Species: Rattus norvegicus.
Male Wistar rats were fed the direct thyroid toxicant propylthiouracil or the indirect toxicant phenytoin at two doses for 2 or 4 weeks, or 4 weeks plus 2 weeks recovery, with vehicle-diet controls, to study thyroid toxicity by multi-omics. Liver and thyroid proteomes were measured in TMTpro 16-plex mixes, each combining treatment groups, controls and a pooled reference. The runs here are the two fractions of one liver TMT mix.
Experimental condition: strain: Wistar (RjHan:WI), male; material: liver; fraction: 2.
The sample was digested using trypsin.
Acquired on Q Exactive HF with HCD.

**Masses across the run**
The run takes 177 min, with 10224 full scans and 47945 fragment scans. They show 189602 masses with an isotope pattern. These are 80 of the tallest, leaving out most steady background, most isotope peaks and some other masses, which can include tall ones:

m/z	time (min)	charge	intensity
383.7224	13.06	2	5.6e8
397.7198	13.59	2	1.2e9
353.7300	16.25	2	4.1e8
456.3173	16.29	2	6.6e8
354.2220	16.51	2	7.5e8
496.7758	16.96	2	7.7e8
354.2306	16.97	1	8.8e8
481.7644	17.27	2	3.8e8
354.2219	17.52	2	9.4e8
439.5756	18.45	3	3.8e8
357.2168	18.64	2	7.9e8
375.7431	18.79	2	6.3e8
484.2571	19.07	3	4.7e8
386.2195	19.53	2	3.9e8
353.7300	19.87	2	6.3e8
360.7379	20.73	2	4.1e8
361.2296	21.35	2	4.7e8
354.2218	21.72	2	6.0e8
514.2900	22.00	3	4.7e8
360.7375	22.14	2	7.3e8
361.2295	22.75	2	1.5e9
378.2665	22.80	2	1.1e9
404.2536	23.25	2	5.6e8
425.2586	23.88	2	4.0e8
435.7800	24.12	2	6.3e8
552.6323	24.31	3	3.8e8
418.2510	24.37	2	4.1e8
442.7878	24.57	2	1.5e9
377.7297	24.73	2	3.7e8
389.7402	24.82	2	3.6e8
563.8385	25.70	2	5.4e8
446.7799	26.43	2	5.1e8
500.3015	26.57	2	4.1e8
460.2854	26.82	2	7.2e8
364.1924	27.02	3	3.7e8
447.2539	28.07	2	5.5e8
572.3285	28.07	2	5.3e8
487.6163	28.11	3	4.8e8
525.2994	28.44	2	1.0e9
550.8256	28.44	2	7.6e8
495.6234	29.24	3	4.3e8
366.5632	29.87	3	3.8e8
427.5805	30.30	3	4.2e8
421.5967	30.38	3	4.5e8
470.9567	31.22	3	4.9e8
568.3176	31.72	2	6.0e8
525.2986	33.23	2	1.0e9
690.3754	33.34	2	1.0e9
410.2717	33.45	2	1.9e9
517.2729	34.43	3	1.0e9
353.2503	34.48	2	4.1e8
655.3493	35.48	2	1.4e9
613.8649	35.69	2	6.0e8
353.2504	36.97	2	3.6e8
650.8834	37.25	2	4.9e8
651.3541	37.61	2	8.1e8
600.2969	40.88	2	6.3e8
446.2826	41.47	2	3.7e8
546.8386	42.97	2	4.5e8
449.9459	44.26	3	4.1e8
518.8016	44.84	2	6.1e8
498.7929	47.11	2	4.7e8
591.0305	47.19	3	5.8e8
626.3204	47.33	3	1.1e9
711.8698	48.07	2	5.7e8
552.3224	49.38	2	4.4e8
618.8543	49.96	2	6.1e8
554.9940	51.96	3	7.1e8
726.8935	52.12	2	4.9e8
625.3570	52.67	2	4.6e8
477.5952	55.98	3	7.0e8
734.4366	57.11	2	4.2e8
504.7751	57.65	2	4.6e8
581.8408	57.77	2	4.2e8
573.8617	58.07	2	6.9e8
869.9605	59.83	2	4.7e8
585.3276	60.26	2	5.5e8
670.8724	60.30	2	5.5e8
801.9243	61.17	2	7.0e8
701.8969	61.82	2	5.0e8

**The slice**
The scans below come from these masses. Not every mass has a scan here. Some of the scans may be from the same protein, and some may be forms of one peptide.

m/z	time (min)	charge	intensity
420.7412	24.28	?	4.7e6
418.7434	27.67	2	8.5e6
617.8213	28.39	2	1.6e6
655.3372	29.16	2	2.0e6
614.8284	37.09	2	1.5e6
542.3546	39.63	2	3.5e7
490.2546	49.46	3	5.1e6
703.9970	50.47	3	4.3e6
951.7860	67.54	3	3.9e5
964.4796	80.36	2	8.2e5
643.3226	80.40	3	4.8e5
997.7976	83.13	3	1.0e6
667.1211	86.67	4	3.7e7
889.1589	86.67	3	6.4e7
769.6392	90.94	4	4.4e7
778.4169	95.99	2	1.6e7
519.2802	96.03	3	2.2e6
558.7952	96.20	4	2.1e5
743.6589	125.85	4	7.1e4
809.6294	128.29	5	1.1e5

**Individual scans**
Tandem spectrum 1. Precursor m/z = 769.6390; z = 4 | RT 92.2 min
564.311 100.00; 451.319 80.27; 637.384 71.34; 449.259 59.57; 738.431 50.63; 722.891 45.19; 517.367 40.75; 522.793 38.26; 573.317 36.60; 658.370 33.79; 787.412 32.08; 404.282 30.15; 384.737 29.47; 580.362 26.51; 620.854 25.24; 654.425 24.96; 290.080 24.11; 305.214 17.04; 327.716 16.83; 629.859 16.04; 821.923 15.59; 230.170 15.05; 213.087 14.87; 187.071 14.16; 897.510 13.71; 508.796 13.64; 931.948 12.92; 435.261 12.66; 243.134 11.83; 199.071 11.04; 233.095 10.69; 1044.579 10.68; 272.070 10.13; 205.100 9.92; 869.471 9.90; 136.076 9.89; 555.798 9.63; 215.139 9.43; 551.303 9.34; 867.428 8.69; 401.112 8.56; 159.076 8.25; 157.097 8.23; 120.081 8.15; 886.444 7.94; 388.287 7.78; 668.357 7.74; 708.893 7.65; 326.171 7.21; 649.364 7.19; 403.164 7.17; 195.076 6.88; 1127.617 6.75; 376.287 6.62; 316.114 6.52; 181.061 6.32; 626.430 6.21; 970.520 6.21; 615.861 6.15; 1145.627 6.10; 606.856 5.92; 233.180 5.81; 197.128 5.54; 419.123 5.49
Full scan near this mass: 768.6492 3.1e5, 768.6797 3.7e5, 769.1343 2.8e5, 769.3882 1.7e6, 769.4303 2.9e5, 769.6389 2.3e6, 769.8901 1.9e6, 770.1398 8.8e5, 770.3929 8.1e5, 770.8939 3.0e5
Shortlist: no reliable match

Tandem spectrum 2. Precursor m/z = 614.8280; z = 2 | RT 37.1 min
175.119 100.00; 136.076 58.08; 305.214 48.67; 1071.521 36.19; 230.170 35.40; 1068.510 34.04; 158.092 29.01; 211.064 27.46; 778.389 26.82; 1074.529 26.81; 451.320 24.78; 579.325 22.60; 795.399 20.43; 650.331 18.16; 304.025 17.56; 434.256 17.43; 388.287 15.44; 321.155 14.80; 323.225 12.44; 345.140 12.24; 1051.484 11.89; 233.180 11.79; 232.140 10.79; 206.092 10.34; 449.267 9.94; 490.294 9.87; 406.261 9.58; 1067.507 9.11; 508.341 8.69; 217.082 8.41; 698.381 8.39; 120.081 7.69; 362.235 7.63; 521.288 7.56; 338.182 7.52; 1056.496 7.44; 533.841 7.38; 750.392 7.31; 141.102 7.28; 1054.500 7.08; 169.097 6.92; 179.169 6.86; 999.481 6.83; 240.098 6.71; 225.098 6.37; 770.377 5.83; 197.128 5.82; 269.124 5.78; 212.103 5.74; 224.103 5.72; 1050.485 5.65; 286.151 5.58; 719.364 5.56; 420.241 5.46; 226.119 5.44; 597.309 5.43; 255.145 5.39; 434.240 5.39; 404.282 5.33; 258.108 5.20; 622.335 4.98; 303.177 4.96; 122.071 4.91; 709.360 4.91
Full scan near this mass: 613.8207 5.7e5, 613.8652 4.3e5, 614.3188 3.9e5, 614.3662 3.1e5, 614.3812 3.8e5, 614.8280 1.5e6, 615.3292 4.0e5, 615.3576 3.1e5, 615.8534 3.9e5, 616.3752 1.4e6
Shortlist:
  (tmtpro)-ESEQIYR	99%
Protein: Rat MHC class I cell surface antigen mRNA (Q31265)
Fragment annotation:
imm(Y) 136.076
y1-NH3 158.092
y1 175.119
cleaved tag 305.214
y2-NH3 321.155
y2 338.182
int(SEQ) 345.140
a1 406.261
y3-NH3 434.240
b1 434.256
b2 521.288
y4 579.325
a3 622.335
b3 650.331
a4 750.392
b4 778.389
y6 795.399

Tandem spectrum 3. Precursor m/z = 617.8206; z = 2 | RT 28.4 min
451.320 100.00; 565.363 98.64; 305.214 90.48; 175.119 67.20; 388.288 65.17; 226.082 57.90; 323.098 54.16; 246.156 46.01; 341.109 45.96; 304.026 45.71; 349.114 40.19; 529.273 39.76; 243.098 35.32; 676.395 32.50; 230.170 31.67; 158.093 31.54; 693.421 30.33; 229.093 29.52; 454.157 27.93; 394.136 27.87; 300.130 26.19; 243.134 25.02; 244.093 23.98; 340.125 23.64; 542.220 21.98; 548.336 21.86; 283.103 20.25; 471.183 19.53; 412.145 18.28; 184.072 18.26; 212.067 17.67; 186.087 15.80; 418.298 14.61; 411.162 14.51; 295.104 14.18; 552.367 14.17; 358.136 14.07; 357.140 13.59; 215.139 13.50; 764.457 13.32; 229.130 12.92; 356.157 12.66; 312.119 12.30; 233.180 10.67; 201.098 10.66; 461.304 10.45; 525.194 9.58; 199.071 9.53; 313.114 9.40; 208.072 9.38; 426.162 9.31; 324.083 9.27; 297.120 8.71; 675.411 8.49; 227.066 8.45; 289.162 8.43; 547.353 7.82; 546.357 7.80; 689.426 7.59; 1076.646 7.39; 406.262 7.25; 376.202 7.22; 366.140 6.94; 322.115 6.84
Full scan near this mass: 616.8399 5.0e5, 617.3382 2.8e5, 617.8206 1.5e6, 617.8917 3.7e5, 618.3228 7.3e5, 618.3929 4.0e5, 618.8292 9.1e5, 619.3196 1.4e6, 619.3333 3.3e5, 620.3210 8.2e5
Shortlist:
  (ac)-AENNAQNK(tmtpro)	99%
Protein: Motile sperm domain-containing protein 2 (Mospd2, A0A0G2K8D1)
Fragment annotation:
b2 243.098
int(NNA) 300.130
cleaved tag 305.214
int(ENN-H2O) 340.125
b3 357.140
int(ENN) 358.136
y1 451.320
b4-NH3 454.157
b4 471.183
b5-NH3 525.194
b5 542.220
y2-H2O 547.353
y2-NH3 548.336
y2 565.363
y3-H2O 675.411
y3-NH3 676.395
y3 693.421
y4 764.457

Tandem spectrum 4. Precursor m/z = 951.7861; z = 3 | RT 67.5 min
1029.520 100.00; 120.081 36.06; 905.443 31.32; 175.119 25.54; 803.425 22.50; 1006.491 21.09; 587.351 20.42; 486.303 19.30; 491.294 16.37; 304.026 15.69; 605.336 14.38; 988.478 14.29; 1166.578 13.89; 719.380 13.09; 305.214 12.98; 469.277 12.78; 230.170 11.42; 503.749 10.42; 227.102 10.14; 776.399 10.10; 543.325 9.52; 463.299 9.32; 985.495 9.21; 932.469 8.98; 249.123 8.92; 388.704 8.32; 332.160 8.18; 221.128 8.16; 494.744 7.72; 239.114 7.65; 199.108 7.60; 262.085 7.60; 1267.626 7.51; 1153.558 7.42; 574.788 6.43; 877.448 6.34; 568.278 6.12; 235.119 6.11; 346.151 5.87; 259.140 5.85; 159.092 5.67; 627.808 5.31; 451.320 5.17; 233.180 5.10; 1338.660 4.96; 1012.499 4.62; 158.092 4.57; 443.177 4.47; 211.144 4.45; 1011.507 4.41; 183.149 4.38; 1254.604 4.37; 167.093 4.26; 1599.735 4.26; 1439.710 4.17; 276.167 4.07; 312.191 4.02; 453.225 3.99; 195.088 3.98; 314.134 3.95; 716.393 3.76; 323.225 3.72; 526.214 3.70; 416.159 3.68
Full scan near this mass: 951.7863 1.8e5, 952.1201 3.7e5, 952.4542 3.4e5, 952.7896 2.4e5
Shortlist:
  (tmtpro)-WNNGETFTC(cam)TATHPESETPLTR	99%
Protein: BWK3 (Q5VLR6)
Fragment annotation:
imm(F) 120.081
y1-NH3 158.092
imm(W) 159.092
y1 175.119
int(PL-CO) 183.149
int(TP) 199.108
int(PL) 211.144
int(TF-CO) 221.128
int(PE) 227.102
int(HP) 235.119
int(TH) 239.114
int(TF) 249.123
y2-NH3 259.140
int(TC(cam)) 262.085
y2 276.167
cleaved tag 305.214
int(TPL) 312.191
int(PES) 314.134
int(PESE) 443.177
a1 463.299
y4-NH3 469.277
y4 486.303
b1 491.294
y10-H2O++ 574.788
y5 587.351
b2 605.336
y6 716.393
b3 719.380
b4 776.399
y7 803.425
a5 877.448
b5 905.443
y8 932.469
b6-H2O 988.478
b6 1006.491
y9-H2O 1011.507
y9-NH3 1012.499
y9 1029.520
b7 1153.558
y10 1166.578
b8 1254.604
y11 1267.626
y12 1338.660
y13 1439.710
y14 1599.735

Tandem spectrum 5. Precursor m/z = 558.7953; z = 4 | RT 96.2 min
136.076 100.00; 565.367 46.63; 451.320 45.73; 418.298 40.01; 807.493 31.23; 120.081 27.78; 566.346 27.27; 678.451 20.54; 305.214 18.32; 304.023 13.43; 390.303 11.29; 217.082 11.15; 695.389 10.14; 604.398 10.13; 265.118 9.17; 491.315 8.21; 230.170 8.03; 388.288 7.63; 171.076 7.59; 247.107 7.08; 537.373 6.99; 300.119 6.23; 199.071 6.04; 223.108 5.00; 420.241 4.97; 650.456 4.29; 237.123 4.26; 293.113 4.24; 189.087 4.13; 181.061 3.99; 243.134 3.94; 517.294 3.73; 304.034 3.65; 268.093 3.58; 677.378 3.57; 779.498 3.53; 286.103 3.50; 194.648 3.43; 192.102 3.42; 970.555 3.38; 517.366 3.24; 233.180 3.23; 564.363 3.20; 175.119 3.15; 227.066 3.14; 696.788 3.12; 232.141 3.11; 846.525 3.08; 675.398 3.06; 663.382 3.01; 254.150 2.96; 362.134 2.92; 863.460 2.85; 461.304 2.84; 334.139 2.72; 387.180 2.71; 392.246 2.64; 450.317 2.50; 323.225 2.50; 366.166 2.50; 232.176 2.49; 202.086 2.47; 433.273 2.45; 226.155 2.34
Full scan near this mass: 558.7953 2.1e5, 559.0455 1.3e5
Shortlist:
  (tmtpro)-LFLEYTDTSYEDK(tmtpro)	99%
Protein: Glutathione S-transferase Mu 2 (Gstm2, P08010)
Fragment annotation:
imm(F) 120.081
imm(Y) 136.076
int(TS-H2O) 171.076
int(TS) 189.087
int(TD-H2O) 199.071
int(TD) 217.082
int(YT-CO) 237.123
int(LE) 243.134
int(YT-H2O) 247.107
int(YT) 265.118
int(EY) 293.113
cleaved tag 305.214
a1 390.303
b1 418.298
y1 451.320
a2 537.373
b2 565.367
y2 566.346
a3 650.456
y3-H2O 677.378
b3 678.451
y3 695.389
a4 779.498
b4 807.493
b5 970.555

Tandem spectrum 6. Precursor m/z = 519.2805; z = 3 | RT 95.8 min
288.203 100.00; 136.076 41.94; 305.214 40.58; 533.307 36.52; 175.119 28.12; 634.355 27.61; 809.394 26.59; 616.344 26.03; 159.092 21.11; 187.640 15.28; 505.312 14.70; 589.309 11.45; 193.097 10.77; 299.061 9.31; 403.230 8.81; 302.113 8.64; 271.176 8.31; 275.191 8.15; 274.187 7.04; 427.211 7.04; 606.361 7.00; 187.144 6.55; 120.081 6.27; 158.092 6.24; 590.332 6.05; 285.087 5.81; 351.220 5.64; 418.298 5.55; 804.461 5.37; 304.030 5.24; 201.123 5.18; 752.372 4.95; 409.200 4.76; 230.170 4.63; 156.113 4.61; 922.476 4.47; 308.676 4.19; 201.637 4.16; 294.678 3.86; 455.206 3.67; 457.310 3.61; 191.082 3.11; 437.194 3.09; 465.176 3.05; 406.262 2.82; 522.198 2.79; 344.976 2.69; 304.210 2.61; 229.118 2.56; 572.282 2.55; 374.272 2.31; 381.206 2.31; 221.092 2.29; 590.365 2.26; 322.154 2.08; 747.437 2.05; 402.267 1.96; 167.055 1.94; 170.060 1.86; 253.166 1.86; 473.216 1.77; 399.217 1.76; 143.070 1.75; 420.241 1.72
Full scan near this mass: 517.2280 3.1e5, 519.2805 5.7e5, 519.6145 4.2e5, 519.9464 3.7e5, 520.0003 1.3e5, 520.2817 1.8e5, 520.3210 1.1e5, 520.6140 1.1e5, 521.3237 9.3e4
Shortlist:
  (tmtpro)-PMTLGYWDIR	99%
Protein: Glutathione S-transferase Mu 2 (Gstm2, P08010) (or a close relative)
Fragment annotation:
imm(Y) 136.076
y1-NH3 158.092
imm(W) 159.092
y1 175.119
int(GY-CO) 193.097
int(DI-CO) 201.123
int(GY) 221.092
int(DI) 229.118
y2-NH3 271.176
y2 288.203
int(WD) 302.113
cleaved tag 305.214
a1 374.272
b1 402.267
y3 403.230
int(YWD) 465.176
a2 505.312
int(GYWD) 522.198
b2 533.307
y4-NH3 572.282
y4 589.309
a3 606.361
b3-H2O 616.344
b3 634.355
b4 747.437
y5 752.372
b5 804.461
y6 809.394
y7 922.476

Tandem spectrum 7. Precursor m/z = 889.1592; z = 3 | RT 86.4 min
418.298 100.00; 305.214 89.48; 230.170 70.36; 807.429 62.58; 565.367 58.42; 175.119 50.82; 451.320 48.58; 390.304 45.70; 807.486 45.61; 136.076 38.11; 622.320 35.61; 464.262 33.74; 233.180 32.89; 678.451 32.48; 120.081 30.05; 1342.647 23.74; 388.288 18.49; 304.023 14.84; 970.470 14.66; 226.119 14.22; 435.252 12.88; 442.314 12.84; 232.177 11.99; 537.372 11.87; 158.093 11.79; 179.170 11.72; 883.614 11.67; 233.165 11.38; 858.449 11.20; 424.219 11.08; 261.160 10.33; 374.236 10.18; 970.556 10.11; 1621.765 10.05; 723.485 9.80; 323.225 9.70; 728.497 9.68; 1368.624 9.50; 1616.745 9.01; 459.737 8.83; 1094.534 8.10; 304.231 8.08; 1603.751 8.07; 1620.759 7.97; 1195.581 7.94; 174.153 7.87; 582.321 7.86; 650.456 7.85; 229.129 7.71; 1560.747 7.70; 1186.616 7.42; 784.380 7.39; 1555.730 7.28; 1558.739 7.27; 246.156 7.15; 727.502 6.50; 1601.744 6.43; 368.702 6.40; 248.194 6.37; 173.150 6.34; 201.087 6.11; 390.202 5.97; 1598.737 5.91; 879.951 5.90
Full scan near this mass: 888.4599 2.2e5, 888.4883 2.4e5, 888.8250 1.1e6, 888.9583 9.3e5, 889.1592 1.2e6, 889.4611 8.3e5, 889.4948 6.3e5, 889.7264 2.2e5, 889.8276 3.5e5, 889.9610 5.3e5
Shortlist:
  (tmtpro)-LFLEYTDTSYEDK(tmtpro)K(tmtpro) as its M+1 isotope	99%
Protein: Glutathione S-transferase Mu 2 (Gstm2, P08010)
Fragment annotation:
imm(F) 120.081
imm(Y) 136.076
cleaved tag 305.214
int(FLE) 390.202
a1 390.304
b1 418.298
y2++ 442.314
y1 451.320
a2 537.372
b2 565.367
a3 650.456
b3 678.451
b4 807.486
y2 883.614
b5 970.556

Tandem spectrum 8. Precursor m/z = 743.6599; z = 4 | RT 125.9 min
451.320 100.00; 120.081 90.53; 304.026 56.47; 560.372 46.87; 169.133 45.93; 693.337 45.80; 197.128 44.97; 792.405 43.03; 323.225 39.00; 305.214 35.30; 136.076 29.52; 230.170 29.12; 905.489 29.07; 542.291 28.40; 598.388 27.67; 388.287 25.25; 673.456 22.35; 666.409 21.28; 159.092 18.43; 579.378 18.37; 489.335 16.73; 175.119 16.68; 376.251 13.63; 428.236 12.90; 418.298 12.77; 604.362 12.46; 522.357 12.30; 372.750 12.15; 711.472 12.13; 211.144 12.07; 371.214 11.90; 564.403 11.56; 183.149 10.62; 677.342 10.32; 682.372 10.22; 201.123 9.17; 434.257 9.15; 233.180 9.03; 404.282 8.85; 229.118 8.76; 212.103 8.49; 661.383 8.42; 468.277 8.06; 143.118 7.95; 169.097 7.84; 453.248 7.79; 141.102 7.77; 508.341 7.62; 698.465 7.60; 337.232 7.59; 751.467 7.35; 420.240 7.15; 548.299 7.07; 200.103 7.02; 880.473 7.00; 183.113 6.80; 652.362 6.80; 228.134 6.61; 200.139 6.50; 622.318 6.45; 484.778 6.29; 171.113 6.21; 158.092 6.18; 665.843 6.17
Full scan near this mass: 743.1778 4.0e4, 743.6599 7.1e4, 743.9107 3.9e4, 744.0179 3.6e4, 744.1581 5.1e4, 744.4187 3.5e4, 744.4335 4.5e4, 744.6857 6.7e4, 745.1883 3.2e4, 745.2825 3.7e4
Shortlist:
  (tmtpro)-ESGDVLLSGADIFAELGEVVSGAK(tmtpro)	90%
Protein: Ketimine reductase mu-crystallin (Crym, Q9QYU4)
Fragment annotation:
imm(F) 120.081
cleaved tag 305.214
b1 434.257
y1 451.320
y2 522.357
y3 579.378
y4 666.409
b4 693.337
b5 792.405
b6 905.489

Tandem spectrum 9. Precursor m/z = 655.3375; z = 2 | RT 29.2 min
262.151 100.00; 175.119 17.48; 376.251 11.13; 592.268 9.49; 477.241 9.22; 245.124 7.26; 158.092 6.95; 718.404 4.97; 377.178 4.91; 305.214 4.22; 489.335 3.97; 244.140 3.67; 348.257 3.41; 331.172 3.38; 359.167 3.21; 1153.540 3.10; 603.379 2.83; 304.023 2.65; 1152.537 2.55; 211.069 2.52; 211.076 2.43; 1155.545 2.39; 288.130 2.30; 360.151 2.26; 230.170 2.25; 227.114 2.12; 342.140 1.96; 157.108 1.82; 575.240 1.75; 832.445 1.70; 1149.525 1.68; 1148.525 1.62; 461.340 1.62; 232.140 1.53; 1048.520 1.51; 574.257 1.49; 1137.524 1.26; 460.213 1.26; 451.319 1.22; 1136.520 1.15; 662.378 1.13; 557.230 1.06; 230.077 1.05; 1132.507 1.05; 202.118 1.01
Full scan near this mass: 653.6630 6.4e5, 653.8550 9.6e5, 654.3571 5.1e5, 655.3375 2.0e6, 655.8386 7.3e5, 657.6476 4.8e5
Shortlist:
  (tmtpro)-AINDNTN(deam)SR	99%
Protein: Transmembrane emp24 domain-containing protein 2 (Tmed2, Q63524)
Fragment annotation:
y1-H2O 157.108
y1-NH3 158.092
y1 175.119
int(ND) 230.077
y2-H2O 244.140
y2-NH3 245.124
y2 262.151
cleaved tag 305.214
a1 348.257
y3-H2O 359.167
y3-NH3 360.151
b1 376.251
y3 377.178
y4-H2O 460.213
a2 461.340
b2 489.335
y5-H2O 574.257
y5-NH3 575.240
y5 592.268
b3 603.379
b4 718.404
b5 832.445
b7 1048.520

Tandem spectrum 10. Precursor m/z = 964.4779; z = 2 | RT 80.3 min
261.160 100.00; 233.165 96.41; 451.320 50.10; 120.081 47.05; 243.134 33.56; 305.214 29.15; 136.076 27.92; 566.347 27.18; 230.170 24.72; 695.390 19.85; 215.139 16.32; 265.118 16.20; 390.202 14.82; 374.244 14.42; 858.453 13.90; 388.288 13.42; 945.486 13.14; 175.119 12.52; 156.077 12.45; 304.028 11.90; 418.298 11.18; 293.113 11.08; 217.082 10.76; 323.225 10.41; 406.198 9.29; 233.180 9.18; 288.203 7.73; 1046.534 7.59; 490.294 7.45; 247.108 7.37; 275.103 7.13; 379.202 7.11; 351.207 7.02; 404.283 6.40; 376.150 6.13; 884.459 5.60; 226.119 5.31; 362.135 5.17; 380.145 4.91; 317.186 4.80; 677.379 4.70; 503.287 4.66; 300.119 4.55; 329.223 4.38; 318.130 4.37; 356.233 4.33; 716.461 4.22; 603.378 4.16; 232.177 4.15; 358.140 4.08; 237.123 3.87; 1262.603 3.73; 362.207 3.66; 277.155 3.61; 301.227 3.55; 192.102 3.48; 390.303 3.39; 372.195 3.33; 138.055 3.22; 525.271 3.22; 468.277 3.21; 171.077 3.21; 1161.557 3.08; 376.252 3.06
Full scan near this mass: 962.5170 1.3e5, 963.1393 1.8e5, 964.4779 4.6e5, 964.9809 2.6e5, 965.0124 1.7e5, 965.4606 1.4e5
Against scan 5, the neutral mass is about 304.21 Da lighter. The peaks in common include scan 5's y1, y2 and y3. Moved by the same mass: scan 5's b2 to 261.160, b3 to 374.244, b4 to 503.287.
Shortlist:
  LFLEYTDTSYEDK(tmtpro)	99%
Protein: Glutathione S-transferase Mu 2 (Gstm2, P08010)
Fragment annotation:
imm(F) 120.081
imm(Y) 136.076
int(LE-CO) 215.139
int(TD) 217.082
a2 233.165
int(YT-CO) 237.123
int(LE) 243.134
int(YT-H2O) 247.108
b2 261.160
int(YT) 265.118
int(EY-H2O) 275.103
int(EY) 293.113
int(TDT-H2O) 300.119
cleaved tag 305.214
int(TDT) 318.130
b3-H2O 356.233
int(YTD-H2O) 362.135
int(FLE-H2O) 372.195
b3 374.244
int(YTD) 380.145
int(FLE) 390.202
int(LEY) 406.198
y1 451.320
b4 503.287
y2 566.347
y3-H2O 677.379
y3 695.390
y4 858.453
y5 945.486
y6 1046.534
y7 1161.557
y8 1262.603

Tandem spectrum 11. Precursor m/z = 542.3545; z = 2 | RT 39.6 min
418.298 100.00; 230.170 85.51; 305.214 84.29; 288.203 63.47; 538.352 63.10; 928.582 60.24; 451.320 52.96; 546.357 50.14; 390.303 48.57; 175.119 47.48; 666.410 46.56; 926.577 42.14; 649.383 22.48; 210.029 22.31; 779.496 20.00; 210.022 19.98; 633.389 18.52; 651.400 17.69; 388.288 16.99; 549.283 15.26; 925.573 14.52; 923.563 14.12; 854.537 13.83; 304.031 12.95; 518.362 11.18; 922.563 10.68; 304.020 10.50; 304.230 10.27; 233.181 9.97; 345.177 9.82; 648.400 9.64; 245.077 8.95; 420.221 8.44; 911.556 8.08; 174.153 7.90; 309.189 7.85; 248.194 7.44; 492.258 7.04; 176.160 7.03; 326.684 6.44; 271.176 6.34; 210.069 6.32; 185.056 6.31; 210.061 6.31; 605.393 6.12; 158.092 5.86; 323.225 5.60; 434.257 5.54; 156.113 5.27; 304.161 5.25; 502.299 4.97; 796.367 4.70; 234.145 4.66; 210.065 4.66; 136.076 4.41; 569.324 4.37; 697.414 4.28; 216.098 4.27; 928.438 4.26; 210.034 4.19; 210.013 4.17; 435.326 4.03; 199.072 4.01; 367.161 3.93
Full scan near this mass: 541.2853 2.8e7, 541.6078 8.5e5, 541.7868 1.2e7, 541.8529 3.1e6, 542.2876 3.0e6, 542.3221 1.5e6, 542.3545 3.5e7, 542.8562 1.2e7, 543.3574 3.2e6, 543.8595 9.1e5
Shortlist: no confident match

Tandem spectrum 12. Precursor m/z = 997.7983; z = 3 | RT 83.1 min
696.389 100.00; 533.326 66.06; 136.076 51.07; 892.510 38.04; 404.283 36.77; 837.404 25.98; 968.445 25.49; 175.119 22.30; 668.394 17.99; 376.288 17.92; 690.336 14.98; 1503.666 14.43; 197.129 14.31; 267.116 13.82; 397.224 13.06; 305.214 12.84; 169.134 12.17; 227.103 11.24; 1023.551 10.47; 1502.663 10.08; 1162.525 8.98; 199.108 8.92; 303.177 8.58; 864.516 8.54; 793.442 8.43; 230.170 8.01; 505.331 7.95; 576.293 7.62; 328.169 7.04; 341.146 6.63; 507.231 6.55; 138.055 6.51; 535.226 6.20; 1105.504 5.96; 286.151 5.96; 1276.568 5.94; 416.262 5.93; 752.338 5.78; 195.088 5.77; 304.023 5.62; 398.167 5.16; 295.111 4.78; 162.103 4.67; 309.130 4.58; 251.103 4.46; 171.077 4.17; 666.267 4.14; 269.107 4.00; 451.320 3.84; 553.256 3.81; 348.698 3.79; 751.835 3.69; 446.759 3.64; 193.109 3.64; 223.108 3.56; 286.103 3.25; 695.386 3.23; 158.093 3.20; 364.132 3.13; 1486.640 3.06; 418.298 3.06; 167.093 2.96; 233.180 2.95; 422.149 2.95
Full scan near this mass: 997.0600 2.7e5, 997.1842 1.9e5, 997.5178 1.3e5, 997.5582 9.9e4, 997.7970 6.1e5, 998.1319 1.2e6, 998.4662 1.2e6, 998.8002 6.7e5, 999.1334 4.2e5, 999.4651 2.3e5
Shortlist:
  (tmtpro)-VEYPVMYSTDPENGHMFNC(cam)IQR	99%
Protein: Microsomal glutathione S-transferase 3 (Mgst3, D4ADS4)
Fragment annotation:
imm(Y) 136.076
y1-NH3 158.093
int(GH-CO) 167.093
int(PV-CO) 169.134
y1 175.119
int(GH) 195.088
int(PV) 197.129
int(PE-CO) 199.108
int(YS-CO) 223.108
int(PE) 227.103
int(YS) 251.103
int(MY-CO) 267.116
int(HM) 269.107
y2-NH3 286.151
int(MY) 295.111
y2 303.177
cleaved tag 305.214
int(NGH) 309.130
int(PVM) 328.169
int(PEN) 341.146
a1 376.288
int(PENG) 398.167
b1 404.283
y3 416.262
int(FNC(cam)) 422.149
a2 505.331
b2 533.326
int(PENGH) 535.226
y8++ 553.256
y4 576.293
int(PENGHM) 666.267
a3 668.394
y5 690.336
b3 696.389
y12++ 751.835
y12++ 13C 752.338
b4 793.442
y6 837.404
a5 864.516
b5 892.510
y7 968.445
b6 1023.551
y8 1105.504
y9 1162.525
y10 1276.568
y12 1502.663
y12 13C 1503.666

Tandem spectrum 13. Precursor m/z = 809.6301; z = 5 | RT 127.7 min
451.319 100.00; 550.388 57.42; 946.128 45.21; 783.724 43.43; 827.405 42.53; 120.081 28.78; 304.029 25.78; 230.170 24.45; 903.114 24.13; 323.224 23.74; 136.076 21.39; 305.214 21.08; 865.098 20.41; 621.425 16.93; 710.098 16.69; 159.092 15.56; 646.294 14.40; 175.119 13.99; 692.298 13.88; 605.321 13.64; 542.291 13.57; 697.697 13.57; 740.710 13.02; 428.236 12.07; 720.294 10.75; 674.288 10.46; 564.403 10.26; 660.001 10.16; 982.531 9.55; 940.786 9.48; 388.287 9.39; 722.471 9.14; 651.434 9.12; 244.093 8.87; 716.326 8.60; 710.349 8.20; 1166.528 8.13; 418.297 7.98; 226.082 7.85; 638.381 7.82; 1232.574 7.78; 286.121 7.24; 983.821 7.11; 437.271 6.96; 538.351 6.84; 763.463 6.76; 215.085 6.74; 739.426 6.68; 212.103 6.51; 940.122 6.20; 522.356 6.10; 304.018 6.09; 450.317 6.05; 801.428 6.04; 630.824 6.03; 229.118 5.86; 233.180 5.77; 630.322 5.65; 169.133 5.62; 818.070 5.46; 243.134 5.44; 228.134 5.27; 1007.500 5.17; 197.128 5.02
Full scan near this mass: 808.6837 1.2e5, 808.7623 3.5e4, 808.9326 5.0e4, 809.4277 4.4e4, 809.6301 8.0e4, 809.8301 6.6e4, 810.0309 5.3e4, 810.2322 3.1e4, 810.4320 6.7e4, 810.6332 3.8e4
Shortlist:
  (tmtpro)-GQDMETEAHQNK(tmtpro)LEEMINELAVAMTAVK(tmtpro) as its M+1 isotope	95%
Protein: Transmembrane emp24 domain-containing protein 2 (Tmed2, Q63524)
Fragment annotation:
int(IN) 228.134
int(LE) 243.134
int(QD) 244.093
cleaved tag 305.214
y1 451.319
y2 550.388
b3 605.321
y3 621.425
b12+++ 660.001
b13+++ 697.697
b10++ 716.326
y4 722.471
b14+++ 740.710
b15+++ 783.724
b16+++ 827.405
b17+++ 865.098
b18+++ 903.114
b19+++ 946.128
b20+++ 983.821
b21+++ 1007.500
b8 1166.528

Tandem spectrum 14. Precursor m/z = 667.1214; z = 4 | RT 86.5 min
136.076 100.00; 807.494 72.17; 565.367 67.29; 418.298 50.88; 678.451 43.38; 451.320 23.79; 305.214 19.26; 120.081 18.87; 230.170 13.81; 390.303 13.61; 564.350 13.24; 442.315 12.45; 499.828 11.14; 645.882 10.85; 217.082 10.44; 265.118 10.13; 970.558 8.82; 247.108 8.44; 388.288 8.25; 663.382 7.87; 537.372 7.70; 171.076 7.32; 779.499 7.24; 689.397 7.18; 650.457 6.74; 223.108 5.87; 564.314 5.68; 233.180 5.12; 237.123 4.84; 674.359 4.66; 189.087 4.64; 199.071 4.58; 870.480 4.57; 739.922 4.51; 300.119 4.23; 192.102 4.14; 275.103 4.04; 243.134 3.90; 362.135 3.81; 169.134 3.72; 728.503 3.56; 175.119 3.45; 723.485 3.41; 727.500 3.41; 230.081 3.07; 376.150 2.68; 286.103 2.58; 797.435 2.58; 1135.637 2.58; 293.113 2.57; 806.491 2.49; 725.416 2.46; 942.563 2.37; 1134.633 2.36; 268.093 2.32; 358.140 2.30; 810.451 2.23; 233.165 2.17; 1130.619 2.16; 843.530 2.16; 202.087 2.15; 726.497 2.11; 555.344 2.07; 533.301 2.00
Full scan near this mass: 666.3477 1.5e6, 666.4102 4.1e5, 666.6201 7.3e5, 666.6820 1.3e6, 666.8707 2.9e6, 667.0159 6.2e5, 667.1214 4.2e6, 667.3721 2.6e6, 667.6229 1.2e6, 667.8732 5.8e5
Shortlist:
  (tmtpro)-LFLEYTDTSYEDK(tmtpro)K(tmtpro) as its M+1 isotope	99%
Protein: Glutathione S-transferase Mu 2 (Gstm2, P08010)
Fragment annotation:
imm(F) 120.081
imm(Y) 136.076
int(TS-H2O) 171.076
int(TS) 189.087
int(TD-H2O) 199.071
int(TD) 217.082
int(YT-CO) 237.123
int(LE) 243.134
int(YT-H2O) 247.108
int(YT) 265.118
int(EY-H2O) 275.103
int(EY) 293.113
cleaved tag 305.214
a1 390.303
b1 418.298
y2++ 442.315
y1 451.320
y3++ 499.828
a2 537.372
y4-H2O++ 555.344
y4++ 564.350
b2 565.367
y5++ 645.882
a3 650.457
b3 678.451
y6++ 689.397
y7++ 739.922
a4 779.499
y8++ 797.435
b4 807.494
a5 942.563
b5 970.558

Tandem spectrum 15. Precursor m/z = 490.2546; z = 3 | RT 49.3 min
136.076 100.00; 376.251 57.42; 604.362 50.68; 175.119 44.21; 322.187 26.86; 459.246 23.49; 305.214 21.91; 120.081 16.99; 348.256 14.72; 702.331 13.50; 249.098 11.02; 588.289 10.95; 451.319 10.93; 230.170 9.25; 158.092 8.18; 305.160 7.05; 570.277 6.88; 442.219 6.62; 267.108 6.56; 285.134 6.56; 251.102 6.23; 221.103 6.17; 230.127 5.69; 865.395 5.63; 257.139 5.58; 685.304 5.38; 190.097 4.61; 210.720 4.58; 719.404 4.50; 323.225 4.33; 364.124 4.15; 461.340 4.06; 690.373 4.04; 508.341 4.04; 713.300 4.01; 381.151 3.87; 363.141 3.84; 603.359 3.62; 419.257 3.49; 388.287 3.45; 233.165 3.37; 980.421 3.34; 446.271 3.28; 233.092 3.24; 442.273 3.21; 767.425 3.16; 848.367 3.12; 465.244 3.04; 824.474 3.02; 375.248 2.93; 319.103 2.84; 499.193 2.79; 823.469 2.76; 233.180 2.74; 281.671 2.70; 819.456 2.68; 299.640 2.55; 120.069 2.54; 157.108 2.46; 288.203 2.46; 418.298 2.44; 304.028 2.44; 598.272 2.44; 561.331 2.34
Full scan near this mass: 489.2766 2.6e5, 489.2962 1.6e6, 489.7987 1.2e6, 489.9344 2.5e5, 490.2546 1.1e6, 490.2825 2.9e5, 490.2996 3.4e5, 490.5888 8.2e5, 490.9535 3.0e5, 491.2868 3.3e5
Shortlist:
  (tmtpro)-ALDYNEHFR	99%
Protein: Hypoxanthine-guanine phosphoribosyltransferase (Hprt1, P27605)
Fragment annotation:
imm(F) 120.081
imm(Y) 136.076
y1-H2O 157.108
y1-NH3 158.092
y1 175.119
y3++ 230.127
int(EH-H2O) 249.098
int(HF-CO) 257.139
int(EH) 267.108
int(HF) 285.134
y2-NH3 305.160
cleaved tag 305.214
y2 322.187
a1 348.256
int(NEH-H2O) 363.141
b1 376.251
int(NEH) 381.151
y3-NH3 442.219
y3 459.246
a2 461.340
y4-H2O 570.277
y4 588.289
b3 604.362
y5-NH3 685.304
y5 702.331
b4 767.425
y6-NH3 848.367
y6 865.395
y7 980.421

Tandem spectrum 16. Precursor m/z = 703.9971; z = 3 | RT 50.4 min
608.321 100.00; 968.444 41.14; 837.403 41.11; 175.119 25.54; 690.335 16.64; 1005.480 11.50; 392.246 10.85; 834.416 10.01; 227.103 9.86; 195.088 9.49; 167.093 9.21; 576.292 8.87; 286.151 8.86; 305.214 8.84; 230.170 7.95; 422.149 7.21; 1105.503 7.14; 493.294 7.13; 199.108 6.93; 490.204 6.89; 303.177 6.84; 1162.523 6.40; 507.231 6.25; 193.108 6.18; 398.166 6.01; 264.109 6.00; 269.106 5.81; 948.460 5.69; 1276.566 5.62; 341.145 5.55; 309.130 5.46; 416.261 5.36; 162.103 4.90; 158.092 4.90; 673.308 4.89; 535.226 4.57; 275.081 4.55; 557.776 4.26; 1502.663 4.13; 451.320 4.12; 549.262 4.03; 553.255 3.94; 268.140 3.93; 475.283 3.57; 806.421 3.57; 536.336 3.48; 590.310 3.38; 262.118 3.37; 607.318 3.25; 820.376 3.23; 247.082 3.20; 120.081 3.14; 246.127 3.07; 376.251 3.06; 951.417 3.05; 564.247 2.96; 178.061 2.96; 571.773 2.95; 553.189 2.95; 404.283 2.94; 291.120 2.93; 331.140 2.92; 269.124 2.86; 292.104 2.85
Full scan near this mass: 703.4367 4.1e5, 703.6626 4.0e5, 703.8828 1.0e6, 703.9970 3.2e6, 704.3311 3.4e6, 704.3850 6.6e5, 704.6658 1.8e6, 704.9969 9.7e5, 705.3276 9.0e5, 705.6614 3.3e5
Compared with scan 12, the neutral mass is about 881.40 Da lighter. Shared peaks include that scan's y5, y6, y7, y8, y8++, y9, y10 and y12.
Shortlist:
  (tmtpro)-STDPENGHMFNC(cam)IQR	99%
Protein: Microsomal glutathione S-transferase 3 (Mgst3, D4ADS4)
Fragment annotation:
imm(F) 120.081
y1-NH3 158.092
int(GH-CO) 167.093
y1 175.119
int(GH) 195.088
int(PE-CO) 199.108
int(PE) 227.103
int(FN) 262.118
int(HM) 269.106
int(NC(cam)) 275.081
y2-NH3 286.151
y2 303.177
cleaved tag 305.214
int(NGH) 309.130
int(PEN) 341.145
b1 392.246
int(PENG) 398.166
y3 416.261
int(FNC(cam)) 422.149
b2-H2O 475.283
b2 493.294
int(PENGH) 535.226
int(MFNC(cam)) 553.189
y8++ 553.255
b8++ 571.773
y4 576.292
b3-H2O 590.310
b3 608.321
y5-NH3 673.308
y5 690.335
a5 806.421
y6-NH3 820.376
b5 834.416
y6 837.403
b6 948.460
y7-NH3 951.417
y7 968.444
b7 1005.480
y8 1105.503
y9 1162.523
y10 1276.566
y12 1502.663

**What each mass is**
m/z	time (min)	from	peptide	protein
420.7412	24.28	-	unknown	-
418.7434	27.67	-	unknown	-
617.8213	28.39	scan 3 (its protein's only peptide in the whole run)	(ac)-AENNAQNK(tmtpro)	Mospd2 (rests on one peptide)
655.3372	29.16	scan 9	(tmtpro)-AINDNTN(deam)SR	Tmed2
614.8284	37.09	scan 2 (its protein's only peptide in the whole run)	(tmtpro)-ESEQIYR	Rat MHC class I cell surface antigen mRNA (Q31265) (rests on one peptide)
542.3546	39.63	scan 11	unknown	-
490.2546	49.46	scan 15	(tmtpro)-ALDYNEHFR	Hprt1
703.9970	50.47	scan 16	(tmtpro)-STDPENGHMFNC(cam)IQR	Mgst3
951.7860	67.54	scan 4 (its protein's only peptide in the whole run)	(tmtpro)-WNNGETFTC(cam)TATHPESETPLTR	BWK3 (Q5VLR6) (rests on one peptide)
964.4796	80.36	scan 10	LFLEYTDTSYEDK(tmtpro)	Gstm2
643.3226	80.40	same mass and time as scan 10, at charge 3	LFLEYTDTSYEDK(tmtpro)	Gstm2
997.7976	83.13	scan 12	(tmtpro)-VEYPVMYSTDPENGHMFNC(cam)IQR	Mgst3
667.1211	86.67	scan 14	(tmtpro)-LFLEYTDTSYEDK(tmtpro)K(tmtpro) as its M+1 isotope	Gstm2
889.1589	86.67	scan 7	(tmtpro)-LFLEYTDTSYEDK(tmtpro)K(tmtpro) as its M+1 isotope	Gstm2
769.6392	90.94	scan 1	unknown	-
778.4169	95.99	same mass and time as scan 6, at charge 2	(tmtpro)-PMTLGYWDIR	Gstm2 (or a close relative)
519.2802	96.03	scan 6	(tmtpro)-PMTLGYWDIR	Gstm2 (or a close relative)
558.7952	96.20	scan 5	(tmtpro)-LFLEYTDTSYEDK(tmtpro)	Gstm2
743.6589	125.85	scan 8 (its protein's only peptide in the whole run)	(tmtpro)-ESGDVLLSGADIFAELGEVVSGAK(tmtpro)	Crym (rests on one peptide)
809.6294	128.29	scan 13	(tmtpro)-GQDMETEAHQNK(tmtpro)LEEMINELAVAMTAVK(tmtpro) as its M+1 isotope	Tmed2

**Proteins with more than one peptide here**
- Scans 5, 6, 7, 10 and 14: 3 peptides of Glutathione S-transferase Mu 2 (Gstm2, P08010). These scans cover residues 2-11 and 19-32 of its 218 residues. 1 of the peptides could also come from a close relative.
- Scans 9 and 13: 2 peptides of Transmembrane emp24 domain-containing protein 2 (Tmed2, Q63524). These scans cover residues 118-145 and 160-168 of its 201 residues.
- Scans 12 and 16: 2 peptides of Microsomal glutathione S-transferase 3 (Mgst3, D4ADS4). These scans cover residues 107-128 of its 221 residues.